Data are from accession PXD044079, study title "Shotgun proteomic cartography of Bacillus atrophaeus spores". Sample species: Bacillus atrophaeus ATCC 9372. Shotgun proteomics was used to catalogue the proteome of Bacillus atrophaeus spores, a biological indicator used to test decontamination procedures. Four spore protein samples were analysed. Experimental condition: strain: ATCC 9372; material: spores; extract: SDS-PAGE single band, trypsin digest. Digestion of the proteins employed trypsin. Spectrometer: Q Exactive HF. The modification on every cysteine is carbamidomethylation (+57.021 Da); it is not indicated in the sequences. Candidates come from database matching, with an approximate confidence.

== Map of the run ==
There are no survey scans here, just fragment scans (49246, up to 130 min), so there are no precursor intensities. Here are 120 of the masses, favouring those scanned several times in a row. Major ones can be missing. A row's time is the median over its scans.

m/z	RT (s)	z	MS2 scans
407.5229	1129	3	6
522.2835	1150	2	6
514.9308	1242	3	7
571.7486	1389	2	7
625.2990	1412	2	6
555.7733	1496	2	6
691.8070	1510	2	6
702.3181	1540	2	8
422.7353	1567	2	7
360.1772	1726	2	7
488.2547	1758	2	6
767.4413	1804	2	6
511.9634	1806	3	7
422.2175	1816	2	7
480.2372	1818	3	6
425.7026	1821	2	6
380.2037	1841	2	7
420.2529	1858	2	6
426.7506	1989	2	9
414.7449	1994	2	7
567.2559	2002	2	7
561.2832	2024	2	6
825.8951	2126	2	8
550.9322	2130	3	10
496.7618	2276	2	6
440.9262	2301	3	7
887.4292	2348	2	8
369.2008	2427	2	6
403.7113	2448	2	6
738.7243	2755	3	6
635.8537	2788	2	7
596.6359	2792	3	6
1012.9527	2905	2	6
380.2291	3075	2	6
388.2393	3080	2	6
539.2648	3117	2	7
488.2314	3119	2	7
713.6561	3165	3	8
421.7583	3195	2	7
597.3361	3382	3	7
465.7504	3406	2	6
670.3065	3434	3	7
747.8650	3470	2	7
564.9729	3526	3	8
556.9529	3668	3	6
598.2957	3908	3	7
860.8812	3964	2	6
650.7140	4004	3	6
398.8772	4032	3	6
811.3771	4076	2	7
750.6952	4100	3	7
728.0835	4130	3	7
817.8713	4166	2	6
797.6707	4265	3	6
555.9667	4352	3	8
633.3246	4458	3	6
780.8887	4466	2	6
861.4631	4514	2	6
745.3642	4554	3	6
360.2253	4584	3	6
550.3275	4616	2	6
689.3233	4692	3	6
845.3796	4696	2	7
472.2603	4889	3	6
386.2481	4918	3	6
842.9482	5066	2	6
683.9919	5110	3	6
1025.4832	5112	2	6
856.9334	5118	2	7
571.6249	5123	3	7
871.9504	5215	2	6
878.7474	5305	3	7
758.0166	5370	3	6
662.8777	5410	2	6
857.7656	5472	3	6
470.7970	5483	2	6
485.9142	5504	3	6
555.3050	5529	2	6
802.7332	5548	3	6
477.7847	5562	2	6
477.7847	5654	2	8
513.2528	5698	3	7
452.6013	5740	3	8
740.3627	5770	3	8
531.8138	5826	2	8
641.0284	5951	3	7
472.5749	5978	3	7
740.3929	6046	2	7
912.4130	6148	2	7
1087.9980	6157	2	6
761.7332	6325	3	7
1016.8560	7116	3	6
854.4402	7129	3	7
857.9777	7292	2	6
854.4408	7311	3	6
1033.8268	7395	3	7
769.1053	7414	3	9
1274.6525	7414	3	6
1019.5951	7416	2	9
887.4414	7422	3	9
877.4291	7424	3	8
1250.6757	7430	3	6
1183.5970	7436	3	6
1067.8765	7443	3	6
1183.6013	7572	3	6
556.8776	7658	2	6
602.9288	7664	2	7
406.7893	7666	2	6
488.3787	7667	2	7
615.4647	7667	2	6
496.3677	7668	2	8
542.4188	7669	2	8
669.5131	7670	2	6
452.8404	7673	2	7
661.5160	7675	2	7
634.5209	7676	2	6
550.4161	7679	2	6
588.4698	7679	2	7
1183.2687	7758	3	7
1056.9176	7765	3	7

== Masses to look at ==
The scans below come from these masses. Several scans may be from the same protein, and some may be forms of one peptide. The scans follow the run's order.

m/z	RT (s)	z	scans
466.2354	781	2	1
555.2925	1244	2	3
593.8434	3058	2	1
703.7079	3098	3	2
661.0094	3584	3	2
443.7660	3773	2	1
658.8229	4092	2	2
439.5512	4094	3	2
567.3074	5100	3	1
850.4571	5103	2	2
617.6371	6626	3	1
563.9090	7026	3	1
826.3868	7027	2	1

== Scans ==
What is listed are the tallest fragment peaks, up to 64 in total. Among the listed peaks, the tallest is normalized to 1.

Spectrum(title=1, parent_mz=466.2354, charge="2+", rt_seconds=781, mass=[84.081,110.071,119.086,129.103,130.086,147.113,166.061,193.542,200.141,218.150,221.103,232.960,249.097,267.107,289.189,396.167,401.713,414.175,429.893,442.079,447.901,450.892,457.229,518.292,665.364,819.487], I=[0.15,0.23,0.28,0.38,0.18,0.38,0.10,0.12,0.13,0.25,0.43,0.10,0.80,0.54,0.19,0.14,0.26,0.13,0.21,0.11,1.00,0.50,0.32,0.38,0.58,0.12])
Peak identities: y1 +K at 147.113 | y2 +A at 218.150 | y3 +A at 289.189 | y5 +TQ at 518.292 | y6 +F at 665.364 | y7^2+ +H at 401.713 | b2 +EH at 267.107 | b3 +F at 414.175 | y1-H2O at 129.103 | y1-NH3 at 130.086 | y2-H2O at 200.141 | b2-H2O at 249.097 | b3-H2O at 396.167 | parent-H2O^2+ at 457.229 | Imm-K-NH3 at 84.081 | Imm-H at 110.071
Top hit: EHFTQAAK
Estimated confidence: very high

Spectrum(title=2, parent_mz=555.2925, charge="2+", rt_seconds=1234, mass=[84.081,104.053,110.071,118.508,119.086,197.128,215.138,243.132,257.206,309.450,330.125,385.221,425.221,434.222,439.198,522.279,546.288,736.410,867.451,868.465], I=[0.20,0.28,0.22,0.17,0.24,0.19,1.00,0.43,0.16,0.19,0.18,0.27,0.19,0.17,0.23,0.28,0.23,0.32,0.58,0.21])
Peak identities: y3 +HTK at 385.221 | y4 +H at 522.279 | y6 +TL at 736.410 | y7 +M at 867.451 | y7^2+ at 434.222 | b2 +EI at 243.132 | y7-H2O^2+ at 425.221 | a2 at 215.138 | parent-H2O^2+ at 546.288 | Imm-K-NH3 at 84.081 | Imm-M at 104.053 | Imm-H at 110.071
Top hit: EIMTLHHTK
Estimated confidence: very high

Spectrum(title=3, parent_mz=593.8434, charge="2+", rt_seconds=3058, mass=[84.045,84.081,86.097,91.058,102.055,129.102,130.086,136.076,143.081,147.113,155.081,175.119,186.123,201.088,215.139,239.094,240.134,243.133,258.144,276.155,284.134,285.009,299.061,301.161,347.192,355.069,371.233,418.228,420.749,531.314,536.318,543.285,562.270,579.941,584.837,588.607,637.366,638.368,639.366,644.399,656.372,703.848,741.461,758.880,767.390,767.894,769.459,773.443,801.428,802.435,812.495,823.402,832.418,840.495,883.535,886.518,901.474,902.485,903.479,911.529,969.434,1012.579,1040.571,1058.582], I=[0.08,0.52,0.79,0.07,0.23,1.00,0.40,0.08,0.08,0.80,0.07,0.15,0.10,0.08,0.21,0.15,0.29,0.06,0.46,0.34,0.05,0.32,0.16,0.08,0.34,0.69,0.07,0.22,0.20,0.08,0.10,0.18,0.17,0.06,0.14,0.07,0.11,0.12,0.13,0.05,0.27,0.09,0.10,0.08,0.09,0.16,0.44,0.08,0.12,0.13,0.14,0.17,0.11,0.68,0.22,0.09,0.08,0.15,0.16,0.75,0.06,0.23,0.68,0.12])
Peak identities: y1 +K at 147.113 | y2 +E at 276.155 | y3 +A at 347.192 | y4 +A at 418.228 | y5 +L at 531.314 | y6 +I at 644.399 | y7 +E at 773.443 | y8 +L at 886.518 | b3 +SGR at 301.161 | b5 +LE at 543.285 | b6 +I at 656.372 | b7 +L at 769.459 | b8 +A at 840.495 | b8^2+ at 420.749 | b9 +A at 911.529 | b10 +E at 1040.571 | y1-H2O at 129.102 | y1-NH3 at 130.086 | y2-H2O at 258.144 | b3-NH3 at 284.134 | b6-H2O at 638.368 | a7 at 741.461 | a8 at 812.495 | a9 at 883.535 | a10 at 1012.579 | parent-H2O^2+ at 584.837 | internal AA at 143.081 | internal AE at 201.088 | internal LE-CO at 215.139 | internal LE at 243.133 | Imm-E-H2O at 84.045 | Imm-K-NH3 at 84.081 | Imm-L/I at 86.097 | Imm-E at 102.055
Top hit: SGRLEILAAEK
Estimated confidence: very high

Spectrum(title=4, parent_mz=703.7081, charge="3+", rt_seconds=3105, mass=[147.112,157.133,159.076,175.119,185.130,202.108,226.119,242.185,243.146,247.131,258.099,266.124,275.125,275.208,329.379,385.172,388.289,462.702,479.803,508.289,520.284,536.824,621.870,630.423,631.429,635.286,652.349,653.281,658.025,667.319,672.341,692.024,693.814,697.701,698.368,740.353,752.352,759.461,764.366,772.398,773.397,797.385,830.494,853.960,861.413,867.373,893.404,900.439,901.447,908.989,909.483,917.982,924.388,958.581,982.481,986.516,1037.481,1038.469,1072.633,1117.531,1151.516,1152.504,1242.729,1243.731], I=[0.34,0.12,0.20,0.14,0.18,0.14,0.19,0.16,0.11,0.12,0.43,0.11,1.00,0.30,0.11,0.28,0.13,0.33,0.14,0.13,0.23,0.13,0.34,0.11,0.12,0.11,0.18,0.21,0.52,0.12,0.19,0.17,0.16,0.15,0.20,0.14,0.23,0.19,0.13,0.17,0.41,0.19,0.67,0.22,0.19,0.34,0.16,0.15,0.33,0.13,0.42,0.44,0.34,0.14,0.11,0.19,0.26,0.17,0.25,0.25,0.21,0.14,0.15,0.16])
Peak identities: y1 +K at 147.112 | y2 +K at 275.208 | y3 +L at 388.289 | y5 +LE at 630.423 | y6 +E at 759.461 | y7 +A at 830.494 | y8 +K at 958.581 | y8^2+ at 479.803 | y9 +N at 1072.633 | y9^2+ at 536.824 | y11 +GL at 1242.729 | y11^2+ at 621.870 | y15^2+ at 853.960 | y16^2+ +Q at 917.982 | y17^2+ +H at 986.516 | y17^3+ at 658.025 | b2 +HH at 275.125 | b5 +QSY at 653.281 | b6 +V at 752.352 | b7 +D at 867.373 | b8 +G at 924.388 | b8^2+ at 462.702 | b9 +L at 1037.481 | b10 +N at 1151.516 | b13^2+ +KAE at 740.353 | b15^2+ +LE at 861.413 | y16-H2O^2+ at 908.989 | y16-NH3^2+ at 909.483 | b3-H2O at 385.172 | b12-NH3^2+ at 667.319 | a2 at 247.131 | parent-H2O^3+ at 697.701 | internal LK at 242.185 | internal NK at 243.146 | internal HQ at 266.124 | y11 iso1 at 1243.731
Top hit: HHQSYVDGLNKAELELKK
Estimated confidence: very high

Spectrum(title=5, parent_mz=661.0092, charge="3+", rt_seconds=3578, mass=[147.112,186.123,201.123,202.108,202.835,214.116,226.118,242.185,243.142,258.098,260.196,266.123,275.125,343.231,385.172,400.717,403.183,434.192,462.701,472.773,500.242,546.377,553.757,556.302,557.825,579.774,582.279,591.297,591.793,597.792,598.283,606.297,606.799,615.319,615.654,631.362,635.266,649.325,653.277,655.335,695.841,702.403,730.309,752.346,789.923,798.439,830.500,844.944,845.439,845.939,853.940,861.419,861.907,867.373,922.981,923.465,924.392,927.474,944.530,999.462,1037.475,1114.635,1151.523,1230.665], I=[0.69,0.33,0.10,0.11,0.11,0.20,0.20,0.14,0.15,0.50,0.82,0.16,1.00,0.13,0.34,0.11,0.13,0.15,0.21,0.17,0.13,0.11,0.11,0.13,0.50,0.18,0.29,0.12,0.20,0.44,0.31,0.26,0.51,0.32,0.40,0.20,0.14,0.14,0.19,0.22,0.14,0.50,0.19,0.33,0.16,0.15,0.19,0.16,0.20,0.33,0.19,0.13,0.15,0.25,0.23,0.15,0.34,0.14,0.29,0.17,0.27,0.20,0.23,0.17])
Against scan 4, this peptide measures about 128.10 Da lighter. Shared peaks include scan 4's b6, b7, b8, b8^2+, b9, b10, b15^2+ and y1. Moved by the same mass: that scan's y3 to 260.196 (y2 here), y6 to 631.362 (y5 here), y7 to 702.403 (y6 here), y8 to 830.500 (y7 here), y9 to 944.530 (y8 here).
Peak identities: y1 +K at 147.112 | y2 +L at 260.196 | y5 +ELE at 631.362 | y6 +A at 702.403 | y7 +K at 830.500 | y8 +N at 944.530 | y8^2+ at 472.773 | y10 +GL at 1114.635 | y10^2+ at 557.825 | y14^2+ at 789.923 | y15^2+ +Q at 853.940 | y16^3+ +H at 615.319 | b2 +HH at 275.125 | b3 +Q at 403.183 | b5 +SY at 653.277 | b6 +V at 752.346 | b7 +D at 867.373 | b7^2+ at 434.192 | b8 +G at 924.392 | b8^2+ at 462.701 | b9 +L at 1037.475 | b10 +N at 1151.523 | b15^2+ at 861.419 | y2-H2O at 242.185 | y15-H2O^2+ at 844.944 | y15-NH3^2+ at 845.439 | b3-H2O at 385.172 | b5-H2O at 635.266 | parent-NH3^3+ at 655.335 | internal NK at 243.142 | internal HQ at 266.123 | y16^3+ iso1 at 615.654 | y15-NH3^2+ iso1 at 845.939
Top hit: HHQSYVDGLNKAELELK
Estimated confidence: very high

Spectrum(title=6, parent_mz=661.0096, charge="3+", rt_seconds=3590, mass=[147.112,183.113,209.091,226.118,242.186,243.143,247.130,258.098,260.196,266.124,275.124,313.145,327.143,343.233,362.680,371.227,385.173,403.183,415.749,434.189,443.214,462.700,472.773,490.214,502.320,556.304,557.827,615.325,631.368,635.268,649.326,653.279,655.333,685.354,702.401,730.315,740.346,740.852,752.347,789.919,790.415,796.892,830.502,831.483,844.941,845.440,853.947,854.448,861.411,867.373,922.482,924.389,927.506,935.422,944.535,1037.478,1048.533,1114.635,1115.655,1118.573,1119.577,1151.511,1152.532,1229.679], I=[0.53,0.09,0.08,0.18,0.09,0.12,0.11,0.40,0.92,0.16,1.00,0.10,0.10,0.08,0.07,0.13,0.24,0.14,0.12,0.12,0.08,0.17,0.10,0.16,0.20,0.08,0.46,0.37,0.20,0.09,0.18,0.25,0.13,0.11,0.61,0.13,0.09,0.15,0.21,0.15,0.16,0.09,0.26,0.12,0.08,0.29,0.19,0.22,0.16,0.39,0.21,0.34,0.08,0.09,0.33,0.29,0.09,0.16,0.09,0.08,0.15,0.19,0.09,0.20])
Same precursor as scan 5 and at about the same time. Shared peaks include scan 5's y7, y8, y8^2+, y10, y10^2+, y14^2+, y15^2+ and y16^3+.
Peak identities: y1 +K at 147.112 | y2 +L at 260.196 | y4 +LE at 502.320 | y5 +E at 631.368 | y6 +A at 702.401 | y7 +K at 830.502 | y7^2+ at 415.749 | y8 +N at 944.535 | y8^2+ at 472.773 | y10 +GL at 1114.635 | y10^2+ at 557.827 | y11 +D at 1229.679 | y14^2+ +SYV at 789.919 | y15^2+ +Q at 853.947 | y16^2+ +H at 922.482 | y16^3+ at 615.325 | b2 +HH at 275.124 | b3 +Q at 403.183 | b4 +S at 490.214 | b5 +Y at 653.279 | b5^2+ at 327.143 | b6 +V at 752.347 | b7 +D at 867.373 | b7^2+ at 434.189 | b8 +G at 924.389 | b8^2+ at 462.700 | b9 +L at 1037.478 | b10 +N at 1151.511 | b13^2+ +KAE at 740.346 | b14^2+ +L at 796.892 | b15^2+ +E at 861.411 | y2-H2O at 242.186 | y3-H2O at 371.227 | y8-NH3 at 927.506 | y15-H2O^2+ at 844.941 | y15-NH3^2+ at 845.440 | b3-H2O at 385.173 | b5-H2O at 635.268 | a2 at 247.130 | parent-NH3^3+ at 655.333 | internal NK at 243.143 | internal HQ at 266.124 | internal AELE at 443.214 | b13^2+ iso1 at 740.852 | y14^2+ iso1 at 790.415 | y15^2+ iso1 at 854.448
Top hit: HHQSYVDGLNKAELELK
Estimated confidence: very high

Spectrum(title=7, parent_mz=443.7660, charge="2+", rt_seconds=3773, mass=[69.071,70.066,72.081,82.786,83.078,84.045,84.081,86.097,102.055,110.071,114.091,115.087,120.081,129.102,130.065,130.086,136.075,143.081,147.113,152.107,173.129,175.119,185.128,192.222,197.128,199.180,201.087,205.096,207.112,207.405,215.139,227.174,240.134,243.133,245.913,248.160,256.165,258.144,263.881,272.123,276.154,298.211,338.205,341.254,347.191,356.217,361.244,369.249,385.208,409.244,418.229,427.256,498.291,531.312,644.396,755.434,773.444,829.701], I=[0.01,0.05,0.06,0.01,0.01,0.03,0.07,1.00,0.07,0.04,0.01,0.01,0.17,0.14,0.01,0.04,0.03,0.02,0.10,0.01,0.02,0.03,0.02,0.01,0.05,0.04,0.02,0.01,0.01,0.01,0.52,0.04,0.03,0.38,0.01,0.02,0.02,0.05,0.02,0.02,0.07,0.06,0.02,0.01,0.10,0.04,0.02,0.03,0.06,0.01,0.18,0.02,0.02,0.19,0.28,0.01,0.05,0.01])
Against scan 3, the neutral mass is about 300.15 Da lighter. Recurring here: that scan's y1, y2, y3, y4, y5, y6 and y7. Shifted by that mass: scan 3's b5 to 243.133 (b2 here), b6 to 356.217 (b3 here).
Peak identities: y1 +K at 147.113 | y2 +E at 276.154 | y3 +A at 347.191 | y4 +A at 418.229 | y5 +L at 531.312 | y6 +I at 644.396 | y7 +E at 773.444 | b2 +LE at 243.133 | b3 +I at 356.217 | y1-H2O at 129.102 | y1-NH3 at 130.086 | y2-H2O at 258.144 | y7-H2O at 755.434 | b3-H2O at 338.205 | a2 at 215.139 | internal AA-CO at 115.087 | internal AA at 143.081 | internal LA at 185.128 | internal IL-CO at 199.180 | internal AE at 201.087 | internal IL at 227.174 | internal LAA at 256.165 | internal AAE at 272.123 | internal ILA at 298.211 | internal ILAA at 369.249 | internal LAAE at 385.208 | internal EILA at 427.256 | Imm-E-H2O at 84.045 | Imm-K-NH3 at 84.081 | Imm-L/I at 86.097 | Imm-E at 102.055
Top hit: LEILAAEK
Estimated confidence: very high

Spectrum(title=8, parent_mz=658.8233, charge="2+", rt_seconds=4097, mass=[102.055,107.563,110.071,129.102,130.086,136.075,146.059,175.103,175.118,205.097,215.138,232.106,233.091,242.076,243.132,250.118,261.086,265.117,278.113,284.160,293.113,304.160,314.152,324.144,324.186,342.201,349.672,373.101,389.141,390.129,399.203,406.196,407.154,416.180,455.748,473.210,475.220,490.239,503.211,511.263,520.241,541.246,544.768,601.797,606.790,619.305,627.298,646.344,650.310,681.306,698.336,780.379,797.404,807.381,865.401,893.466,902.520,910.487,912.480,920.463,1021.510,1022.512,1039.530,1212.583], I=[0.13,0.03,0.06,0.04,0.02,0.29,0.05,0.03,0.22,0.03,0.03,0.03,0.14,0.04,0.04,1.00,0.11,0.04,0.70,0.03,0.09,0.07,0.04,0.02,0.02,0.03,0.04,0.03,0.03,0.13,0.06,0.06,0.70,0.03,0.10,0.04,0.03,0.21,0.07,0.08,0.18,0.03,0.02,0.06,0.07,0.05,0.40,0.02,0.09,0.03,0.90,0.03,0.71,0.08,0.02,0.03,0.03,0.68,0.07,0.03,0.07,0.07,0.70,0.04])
Peak identities: y1 +R at 175.118 | y2 +E at 304.160 | y3 +W at 490.239 | y4 +H at 627.298 | y5 +A at 698.336 | y5^2+ at 349.672 | y6 +V at 797.404 | y6^2+ at 399.203 | y7 +L at 910.487 | y7^2+ at 455.748 | y8 +E at 1039.530 | y9^2+ +Y at 601.797 | b2 +NY at 278.113 | b3 +E at 407.154 | b4 +L at 520.241 | b5 +V at 619.305 | y3-NH3 at 473.210 | y5-NH3 at 681.306 | y6-NH3 at 780.379 | y7-NH3 at 893.466 | y8-H2O at 1021.510 | y8-NH3 at 1022.512 | y8-H2O^2+ at 511.263 | b2-NH3 at 261.086 | b3-H2O at 389.141 | b3-NH3 at 390.129 | b4-NH3 at 503.211 | a2 at 250.118 | parent-NH3^2+ at 650.310 | internal EL-CO at 215.138 | internal EL at 243.132 | internal YE-CO at 265.117 | internal YE at 293.113 | internal HW at 324.144 | internal ELV at 342.201 | internal YEL at 406.196 | Imm-E at 102.055 | Imm-H at 110.071 | Imm-Y at 136.075
Top hit: NYELVAHWER
Estimated confidence: very high

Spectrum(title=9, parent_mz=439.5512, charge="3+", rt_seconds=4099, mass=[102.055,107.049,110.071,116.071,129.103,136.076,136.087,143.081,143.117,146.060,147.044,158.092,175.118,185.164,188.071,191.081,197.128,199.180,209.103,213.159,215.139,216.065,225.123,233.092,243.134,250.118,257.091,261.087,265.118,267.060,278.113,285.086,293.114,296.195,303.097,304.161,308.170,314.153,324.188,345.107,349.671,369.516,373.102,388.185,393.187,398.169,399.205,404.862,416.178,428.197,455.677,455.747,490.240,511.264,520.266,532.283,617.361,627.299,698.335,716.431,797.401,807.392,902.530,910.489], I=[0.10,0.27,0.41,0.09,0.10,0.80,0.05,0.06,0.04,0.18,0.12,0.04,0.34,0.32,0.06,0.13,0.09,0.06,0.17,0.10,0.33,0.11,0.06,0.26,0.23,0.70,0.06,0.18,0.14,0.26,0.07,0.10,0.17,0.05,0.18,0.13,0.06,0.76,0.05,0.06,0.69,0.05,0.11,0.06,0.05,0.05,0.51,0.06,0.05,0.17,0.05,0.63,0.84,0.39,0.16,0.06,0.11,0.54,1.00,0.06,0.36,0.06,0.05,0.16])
The same neutral mass as scan 8, at another charge and at about the same time. Recurring here: that scan's y3, y4, y5, y5^2+, y6, y6^2+, y7 and y7^2+.
Peak identities: y1 +R at 175.118 | y2 +E at 304.161 | y3 +W at 490.240 | y4 +H at 627.299 | y4^2+ at 314.153 | y5 +A at 698.335 | y5^2+ at 349.671 | y6 +V at 797.401 | y6^2+ at 399.205 | y7 +L at 910.489 | y7^2+ at 455.747 | y8^2+ +E at 520.266 | b2 +NY at 278.113 | y1-NH3 at 158.092 | y8-H2O^2+ at 511.264 | b2-NH3 at 261.087 | a2 at 250.118 | internal LV-CO at 185.164 | internal AH at 209.103 | internal LV at 213.159 | internal EL-CO at 215.139 | internal EL-H2O at 225.123 | internal EL at 243.134 | internal YE-CO at 265.118 | internal YE at 293.114 | internal VAH at 308.170 | Imm-E at 102.055 | Imm-H at 110.071 | Imm-Y at 136.076
Top hit: NYELVAHWER
Estimated confidence: very high

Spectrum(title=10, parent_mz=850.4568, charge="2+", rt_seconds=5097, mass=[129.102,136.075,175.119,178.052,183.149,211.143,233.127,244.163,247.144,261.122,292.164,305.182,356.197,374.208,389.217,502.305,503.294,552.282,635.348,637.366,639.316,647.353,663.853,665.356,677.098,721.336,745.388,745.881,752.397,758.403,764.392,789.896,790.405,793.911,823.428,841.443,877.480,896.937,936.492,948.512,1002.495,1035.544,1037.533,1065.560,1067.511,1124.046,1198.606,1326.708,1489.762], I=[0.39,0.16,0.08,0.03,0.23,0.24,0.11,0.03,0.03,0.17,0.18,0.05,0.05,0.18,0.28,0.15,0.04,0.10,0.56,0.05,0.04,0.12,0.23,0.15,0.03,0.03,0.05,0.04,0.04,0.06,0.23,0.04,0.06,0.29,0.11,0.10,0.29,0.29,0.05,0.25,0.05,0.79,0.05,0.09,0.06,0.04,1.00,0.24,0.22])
Peak identities: y1 +R at 175.119 | y5 at 635.348 | y6 +E at 764.392 | y7 +L at 877.480 | y8 +A at 948.512 | y9 +S at 1035.544 | y10 +Y at 1198.606 | y11 +K at 1326.708 | y11^2+ at 663.853 | y12 +Y at 1489.762 | y12^2+ at 745.388 | y13^2+ +P at 793.911 | b2 +LP at 211.143 | b3 +Y at 374.208 | b4 +K at 502.305 | b5 +Y at 665.356 | b6 +S at 752.397 | b7 +A at 823.428 | b9 +LE at 1065.560 | b3-H2O at 356.197 | b5-H2O at 647.353 | a2 at 183.149 | a5 at 637.366 | parent-H2O^2+ at 841.443 | internal PY-CO at 233.127 | internal PY at 261.122 | internal YK at 292.164 | internal PYK at 389.217 | internal PYKY at 552.282 | internal PYKYS at 639.316 | Imm-Y at 136.075
Top hit: LPYKYSALEPYISR
Estimated confidence: very high

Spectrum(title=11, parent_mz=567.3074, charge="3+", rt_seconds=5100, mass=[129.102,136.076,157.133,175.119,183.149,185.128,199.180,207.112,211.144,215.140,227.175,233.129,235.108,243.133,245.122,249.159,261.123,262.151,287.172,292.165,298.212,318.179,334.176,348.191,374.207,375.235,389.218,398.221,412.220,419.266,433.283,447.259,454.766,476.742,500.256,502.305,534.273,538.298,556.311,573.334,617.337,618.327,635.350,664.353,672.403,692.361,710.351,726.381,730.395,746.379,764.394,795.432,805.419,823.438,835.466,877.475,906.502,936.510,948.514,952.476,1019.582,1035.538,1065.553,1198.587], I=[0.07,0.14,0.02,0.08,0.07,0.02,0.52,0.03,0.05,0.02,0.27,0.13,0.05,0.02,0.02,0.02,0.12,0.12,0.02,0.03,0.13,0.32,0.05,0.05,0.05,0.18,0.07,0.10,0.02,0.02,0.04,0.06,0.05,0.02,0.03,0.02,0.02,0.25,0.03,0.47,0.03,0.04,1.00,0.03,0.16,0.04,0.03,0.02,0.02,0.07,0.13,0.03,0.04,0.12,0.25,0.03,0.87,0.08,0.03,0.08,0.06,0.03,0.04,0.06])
The same neutral mass as scan 10, at another charge and at about the same time. Recurring here: scan 10's b7, b9, y1, y5, y6, y7, y8 and y9.
Peak identities: y1 +R at 175.119 | y2 +S at 262.151 | y3 +I at 375.235 | y4 +Y at 538.298 | y5 +P at 635.350 | y5^2+ at 318.179 | y6 +E at 764.394 | y7 +L at 877.475 | y8 +A at 948.514 | y9 +S at 1035.538 | b2 +LP at 211.144 | b3 +Y at 374.207 | b4 +K at 502.305 | b7 +YSA at 823.438 | b7^2+ at 412.220 | b8 +L at 936.510 | b9 +E at 1065.553 | y2-NH3 at 245.122 | y5-H2O at 617.337 | y5-NH3 at 618.327 | y6-H2O at 746.379 | b7-H2O at 805.419 | a2 at 183.149 | internal AL-CO at 157.133 | internal AL at 185.128 | internal LE-CO at 215.140 | internal PY-CO at 233.129 | internal LE at 243.133 | internal PY at 261.123 | internal YK at 292.165 | internal PYK at 389.218 | internal PYKYSA at 710.351 | Imm-Y at 136.076
Top hit: LPYKYSALEPYISR
Estimated confidence: very high
Further peaks fit a co-eluting peptide: IIAYVPLSTR (2+), giving b2 at 227.175 | b3 at 298.212 | y5 at 573.334 | y6 at 672.403 | y7 at 835.466 | y8 at 906.502 | y9 at 1019.582

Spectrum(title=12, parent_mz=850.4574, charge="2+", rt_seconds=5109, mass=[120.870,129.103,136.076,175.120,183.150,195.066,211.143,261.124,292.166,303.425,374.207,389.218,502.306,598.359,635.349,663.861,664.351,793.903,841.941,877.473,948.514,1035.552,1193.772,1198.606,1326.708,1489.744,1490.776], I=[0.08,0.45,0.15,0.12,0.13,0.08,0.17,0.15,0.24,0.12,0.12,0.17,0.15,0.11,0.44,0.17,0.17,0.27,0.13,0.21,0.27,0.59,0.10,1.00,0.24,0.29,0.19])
Same neutral mass as scan 11, at another charge and at about the same time. Shared peaks include scan 11's b2, b3, b4, y1, y5, y7, y8 and y9.
Peak identities: y1 +R at 175.120 | y5 at 635.349 | y7 +LE at 877.473 | y8 +A at 948.514 | y9 +S at 1035.552 | y10 +Y at 1198.606 | y11 +K at 1326.708 | y11^2+ at 663.861 | y12 +Y at 1489.744 | y13^2+ +P at 793.903 | b2 +LP at 211.143 | b3 +Y at 374.207 | b4 +K at 502.306 | a2 at 183.150 | parent-NH3^2+ at 841.941 | internal PY at 261.124 | internal YK at 292.166 | internal PYK at 389.218 | Imm-Y at 136.076
Top hit: LPYKYSALEPYISR
Estimated confidence: very high

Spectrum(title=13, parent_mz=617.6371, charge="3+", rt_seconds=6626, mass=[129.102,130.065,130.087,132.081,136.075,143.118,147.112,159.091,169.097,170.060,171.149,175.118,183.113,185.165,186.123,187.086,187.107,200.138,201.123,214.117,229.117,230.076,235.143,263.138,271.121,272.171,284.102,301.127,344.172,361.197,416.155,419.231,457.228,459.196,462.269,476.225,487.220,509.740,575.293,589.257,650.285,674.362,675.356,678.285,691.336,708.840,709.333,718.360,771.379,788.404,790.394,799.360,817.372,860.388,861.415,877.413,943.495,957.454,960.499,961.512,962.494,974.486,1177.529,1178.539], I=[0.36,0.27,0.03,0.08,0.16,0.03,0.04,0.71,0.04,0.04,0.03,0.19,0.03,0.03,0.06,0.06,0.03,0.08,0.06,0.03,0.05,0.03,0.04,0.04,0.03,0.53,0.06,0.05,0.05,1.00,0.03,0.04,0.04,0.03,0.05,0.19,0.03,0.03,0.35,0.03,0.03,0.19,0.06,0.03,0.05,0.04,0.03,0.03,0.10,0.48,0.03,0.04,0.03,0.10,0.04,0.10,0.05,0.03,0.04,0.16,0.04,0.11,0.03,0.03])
Peak identities: y1 +R at 175.118 | y2 +W at 361.197 | y3 +D at 476.225 | y4 +V at 575.293 | y5 +V at 674.362 | y6 +N at 788.404 | y7 +W at 974.486 | b2 +AK at 200.138 | b4 +YV at 462.269 | b6 +DN at 691.336 | b7 +W at 877.413 | b9 +WN at 1177.529 | y2-NH3 at 344.172 | y3-NH3 at 459.196 | y6-NH3 at 771.379 | y7-NH3 at 957.454 | y12-H2O^2+ at 817.372 | b2-NH3 at 183.113 | b7-NH3 at 860.388 | internal NV-CO at 186.123 | internal NV at 214.117 | internal DN at 230.076 | internal YV-CO at 235.143 | internal YV at 263.138 | internal NW at 301.127 | internal DNW at 416.155 | Imm-Y at 136.075 | Imm-W at 159.091 | b9 iso1 at 1178.539
Top hit: AKYVDNWWNVVDWR
Estimated confidence: very high

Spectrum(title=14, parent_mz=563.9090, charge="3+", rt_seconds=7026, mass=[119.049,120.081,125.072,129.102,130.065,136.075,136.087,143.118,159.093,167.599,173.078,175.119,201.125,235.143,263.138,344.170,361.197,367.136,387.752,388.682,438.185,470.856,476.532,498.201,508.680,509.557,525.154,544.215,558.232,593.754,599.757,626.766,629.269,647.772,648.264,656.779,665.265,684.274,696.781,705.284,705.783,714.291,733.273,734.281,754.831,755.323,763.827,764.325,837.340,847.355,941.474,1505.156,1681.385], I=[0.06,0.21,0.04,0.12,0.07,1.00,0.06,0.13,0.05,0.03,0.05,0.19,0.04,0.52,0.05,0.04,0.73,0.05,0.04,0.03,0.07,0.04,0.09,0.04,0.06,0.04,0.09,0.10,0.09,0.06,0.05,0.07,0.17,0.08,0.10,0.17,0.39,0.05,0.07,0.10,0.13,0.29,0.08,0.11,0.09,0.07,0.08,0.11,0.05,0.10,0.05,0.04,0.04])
Peak identities: y1 +R at 175.119 | y2 +W at 361.197 | y8^2+ at 599.757 | y9^2+ +N at 656.779 | y9^3+ at 438.185 | y10^2+ +D at 714.291 | y10^3+ at 476.532 | y11^2+ +V at 763.827 | b2 +YV at 263.138 | y2-NH3 at 344.170 | y7-NH3^2+ at 498.201 | y9-H2O^2+ at 647.772 | y9-NH3^2+ at 648.264 | y10-H2O^2+ at 705.284 | y10-NH3^2+ at 705.783 | a2 at 235.143 | parent-NH3^3+ at 558.232 | Imm-Y at 136.075 | Imm-W at 159.093 | y11^2+ iso1 at 764.325
Top hit: YVDNWWNVVDWR plus a calcium ion in place of two protons (+37.947 Da), site not determined
Estimated confidence: high

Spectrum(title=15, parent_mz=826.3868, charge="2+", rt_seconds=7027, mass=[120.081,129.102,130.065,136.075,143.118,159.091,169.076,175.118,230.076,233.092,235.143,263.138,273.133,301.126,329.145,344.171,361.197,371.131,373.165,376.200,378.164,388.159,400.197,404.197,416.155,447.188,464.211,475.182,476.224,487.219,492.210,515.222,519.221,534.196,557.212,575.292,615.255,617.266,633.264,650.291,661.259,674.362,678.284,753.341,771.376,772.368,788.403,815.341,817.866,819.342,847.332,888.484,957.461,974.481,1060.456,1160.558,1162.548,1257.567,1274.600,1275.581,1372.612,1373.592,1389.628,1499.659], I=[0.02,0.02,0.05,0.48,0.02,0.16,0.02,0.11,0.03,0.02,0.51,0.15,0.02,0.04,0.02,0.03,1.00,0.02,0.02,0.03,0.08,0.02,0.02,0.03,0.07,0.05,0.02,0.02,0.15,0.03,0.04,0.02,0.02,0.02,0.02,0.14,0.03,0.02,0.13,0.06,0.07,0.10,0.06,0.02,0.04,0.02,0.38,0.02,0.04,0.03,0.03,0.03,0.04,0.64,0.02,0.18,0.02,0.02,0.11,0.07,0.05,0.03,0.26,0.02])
Compared with scan 14, this peptide measures about 37.95 Da lighter. Recurring here: scan 14's b2, y1 and y2.
Peak identities: y1 +R at 175.118 | y2 +W at 361.197 | y3 +D at 476.224 | y4 +V at 575.292 | y5 +V at 674.362 | y6 +N at 788.403 | y7 +W at 974.481 | y8 +W at 1160.558 | y9 +N at 1274.600 | y10 +D at 1389.628 | b2 +YV at 263.138 | b3 +D at 378.164 | b4 +N at 492.210 | b5 +W at 678.284 | y2-NH3 at 344.171 | y6-NH3 at 771.376 | y7-NH3 at 957.461 | y9-NH3 at 1257.567 | y10-NH3 at 1372.612 | b4-NH3 at 475.182 | b5-NH3 at 661.259 | b6-NH3 at 847.332 | b8-NH3 at 1060.456 | a2 at 235.143 | a4 at 464.211 | a5 at 650.291 | parent-NH3^2+ at 817.866 | internal DN at 230.076 | internal NW-CO at 273.133 | internal NW at 301.126 | internal VDN at 329.145 | internal WW at 373.165 | internal WNV at 400.197 | internal DNW at 416.155 | internal VDNW at 515.222 | Imm-Y at 136.075 | Imm-W at 159.091
Top hit: YVDNWWNVVDWR
Estimated confidence: very high

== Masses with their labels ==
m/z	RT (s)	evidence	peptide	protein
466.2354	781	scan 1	EHFTQAAK	superoxide dismutase (A0ABM5LXD3)
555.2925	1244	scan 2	EIMTLHHTK	superoxide dismutase (A0ABM5LXD3)
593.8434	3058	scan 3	SGRLEILAAEK	superoxide dismutase (A0ABM5LXD3)
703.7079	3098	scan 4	HHQSYVDGLNKAELELKK	superoxide dismutase (A0ABM5LXD3)
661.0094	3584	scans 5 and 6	HHQSYVDGLNKAELELK	superoxide dismutase (A0ABM5LXD3)
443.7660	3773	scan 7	LEILAAEK	superoxide dismutase (A0ABM5LXD3)
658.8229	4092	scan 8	NYELVAHWER	superoxide dismutase (A0ABM5LXD3)
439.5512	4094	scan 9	NYELVAHWER	superoxide dismutase (A0ABM5LXD3)
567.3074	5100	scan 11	LPYKYSALEPYISR	superoxide dismutase (A0ABM5LXD3)
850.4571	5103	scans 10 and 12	LPYKYSALEPYISR	superoxide dismutase (A0ABM5LXD3)
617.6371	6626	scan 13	AKYVDNWWNVVDWR	superoxide dismutase (A0ABM5LXD3)
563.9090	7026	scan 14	YVDNWWNVVDWR with a calcium ion in place of two protons (+37.947 Da); the site is not settled	superoxide dismutase (A0ABM5LXD3)
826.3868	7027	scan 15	YVDNWWNVVDWR	superoxide dismutase (A0ABM5LXD3)

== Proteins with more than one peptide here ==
- Scans 1, 2, 3, 4, 5, 6, 7, 8, 9, 10, 11, 12, 13, 14 and 15: 10 peptides of superoxide dismutase (BATR1942_08335, A0ABM5LXD3). These scans cover residues 85-125, 131-140, 187-194, 210-220 and 251-264 of its 281 residues.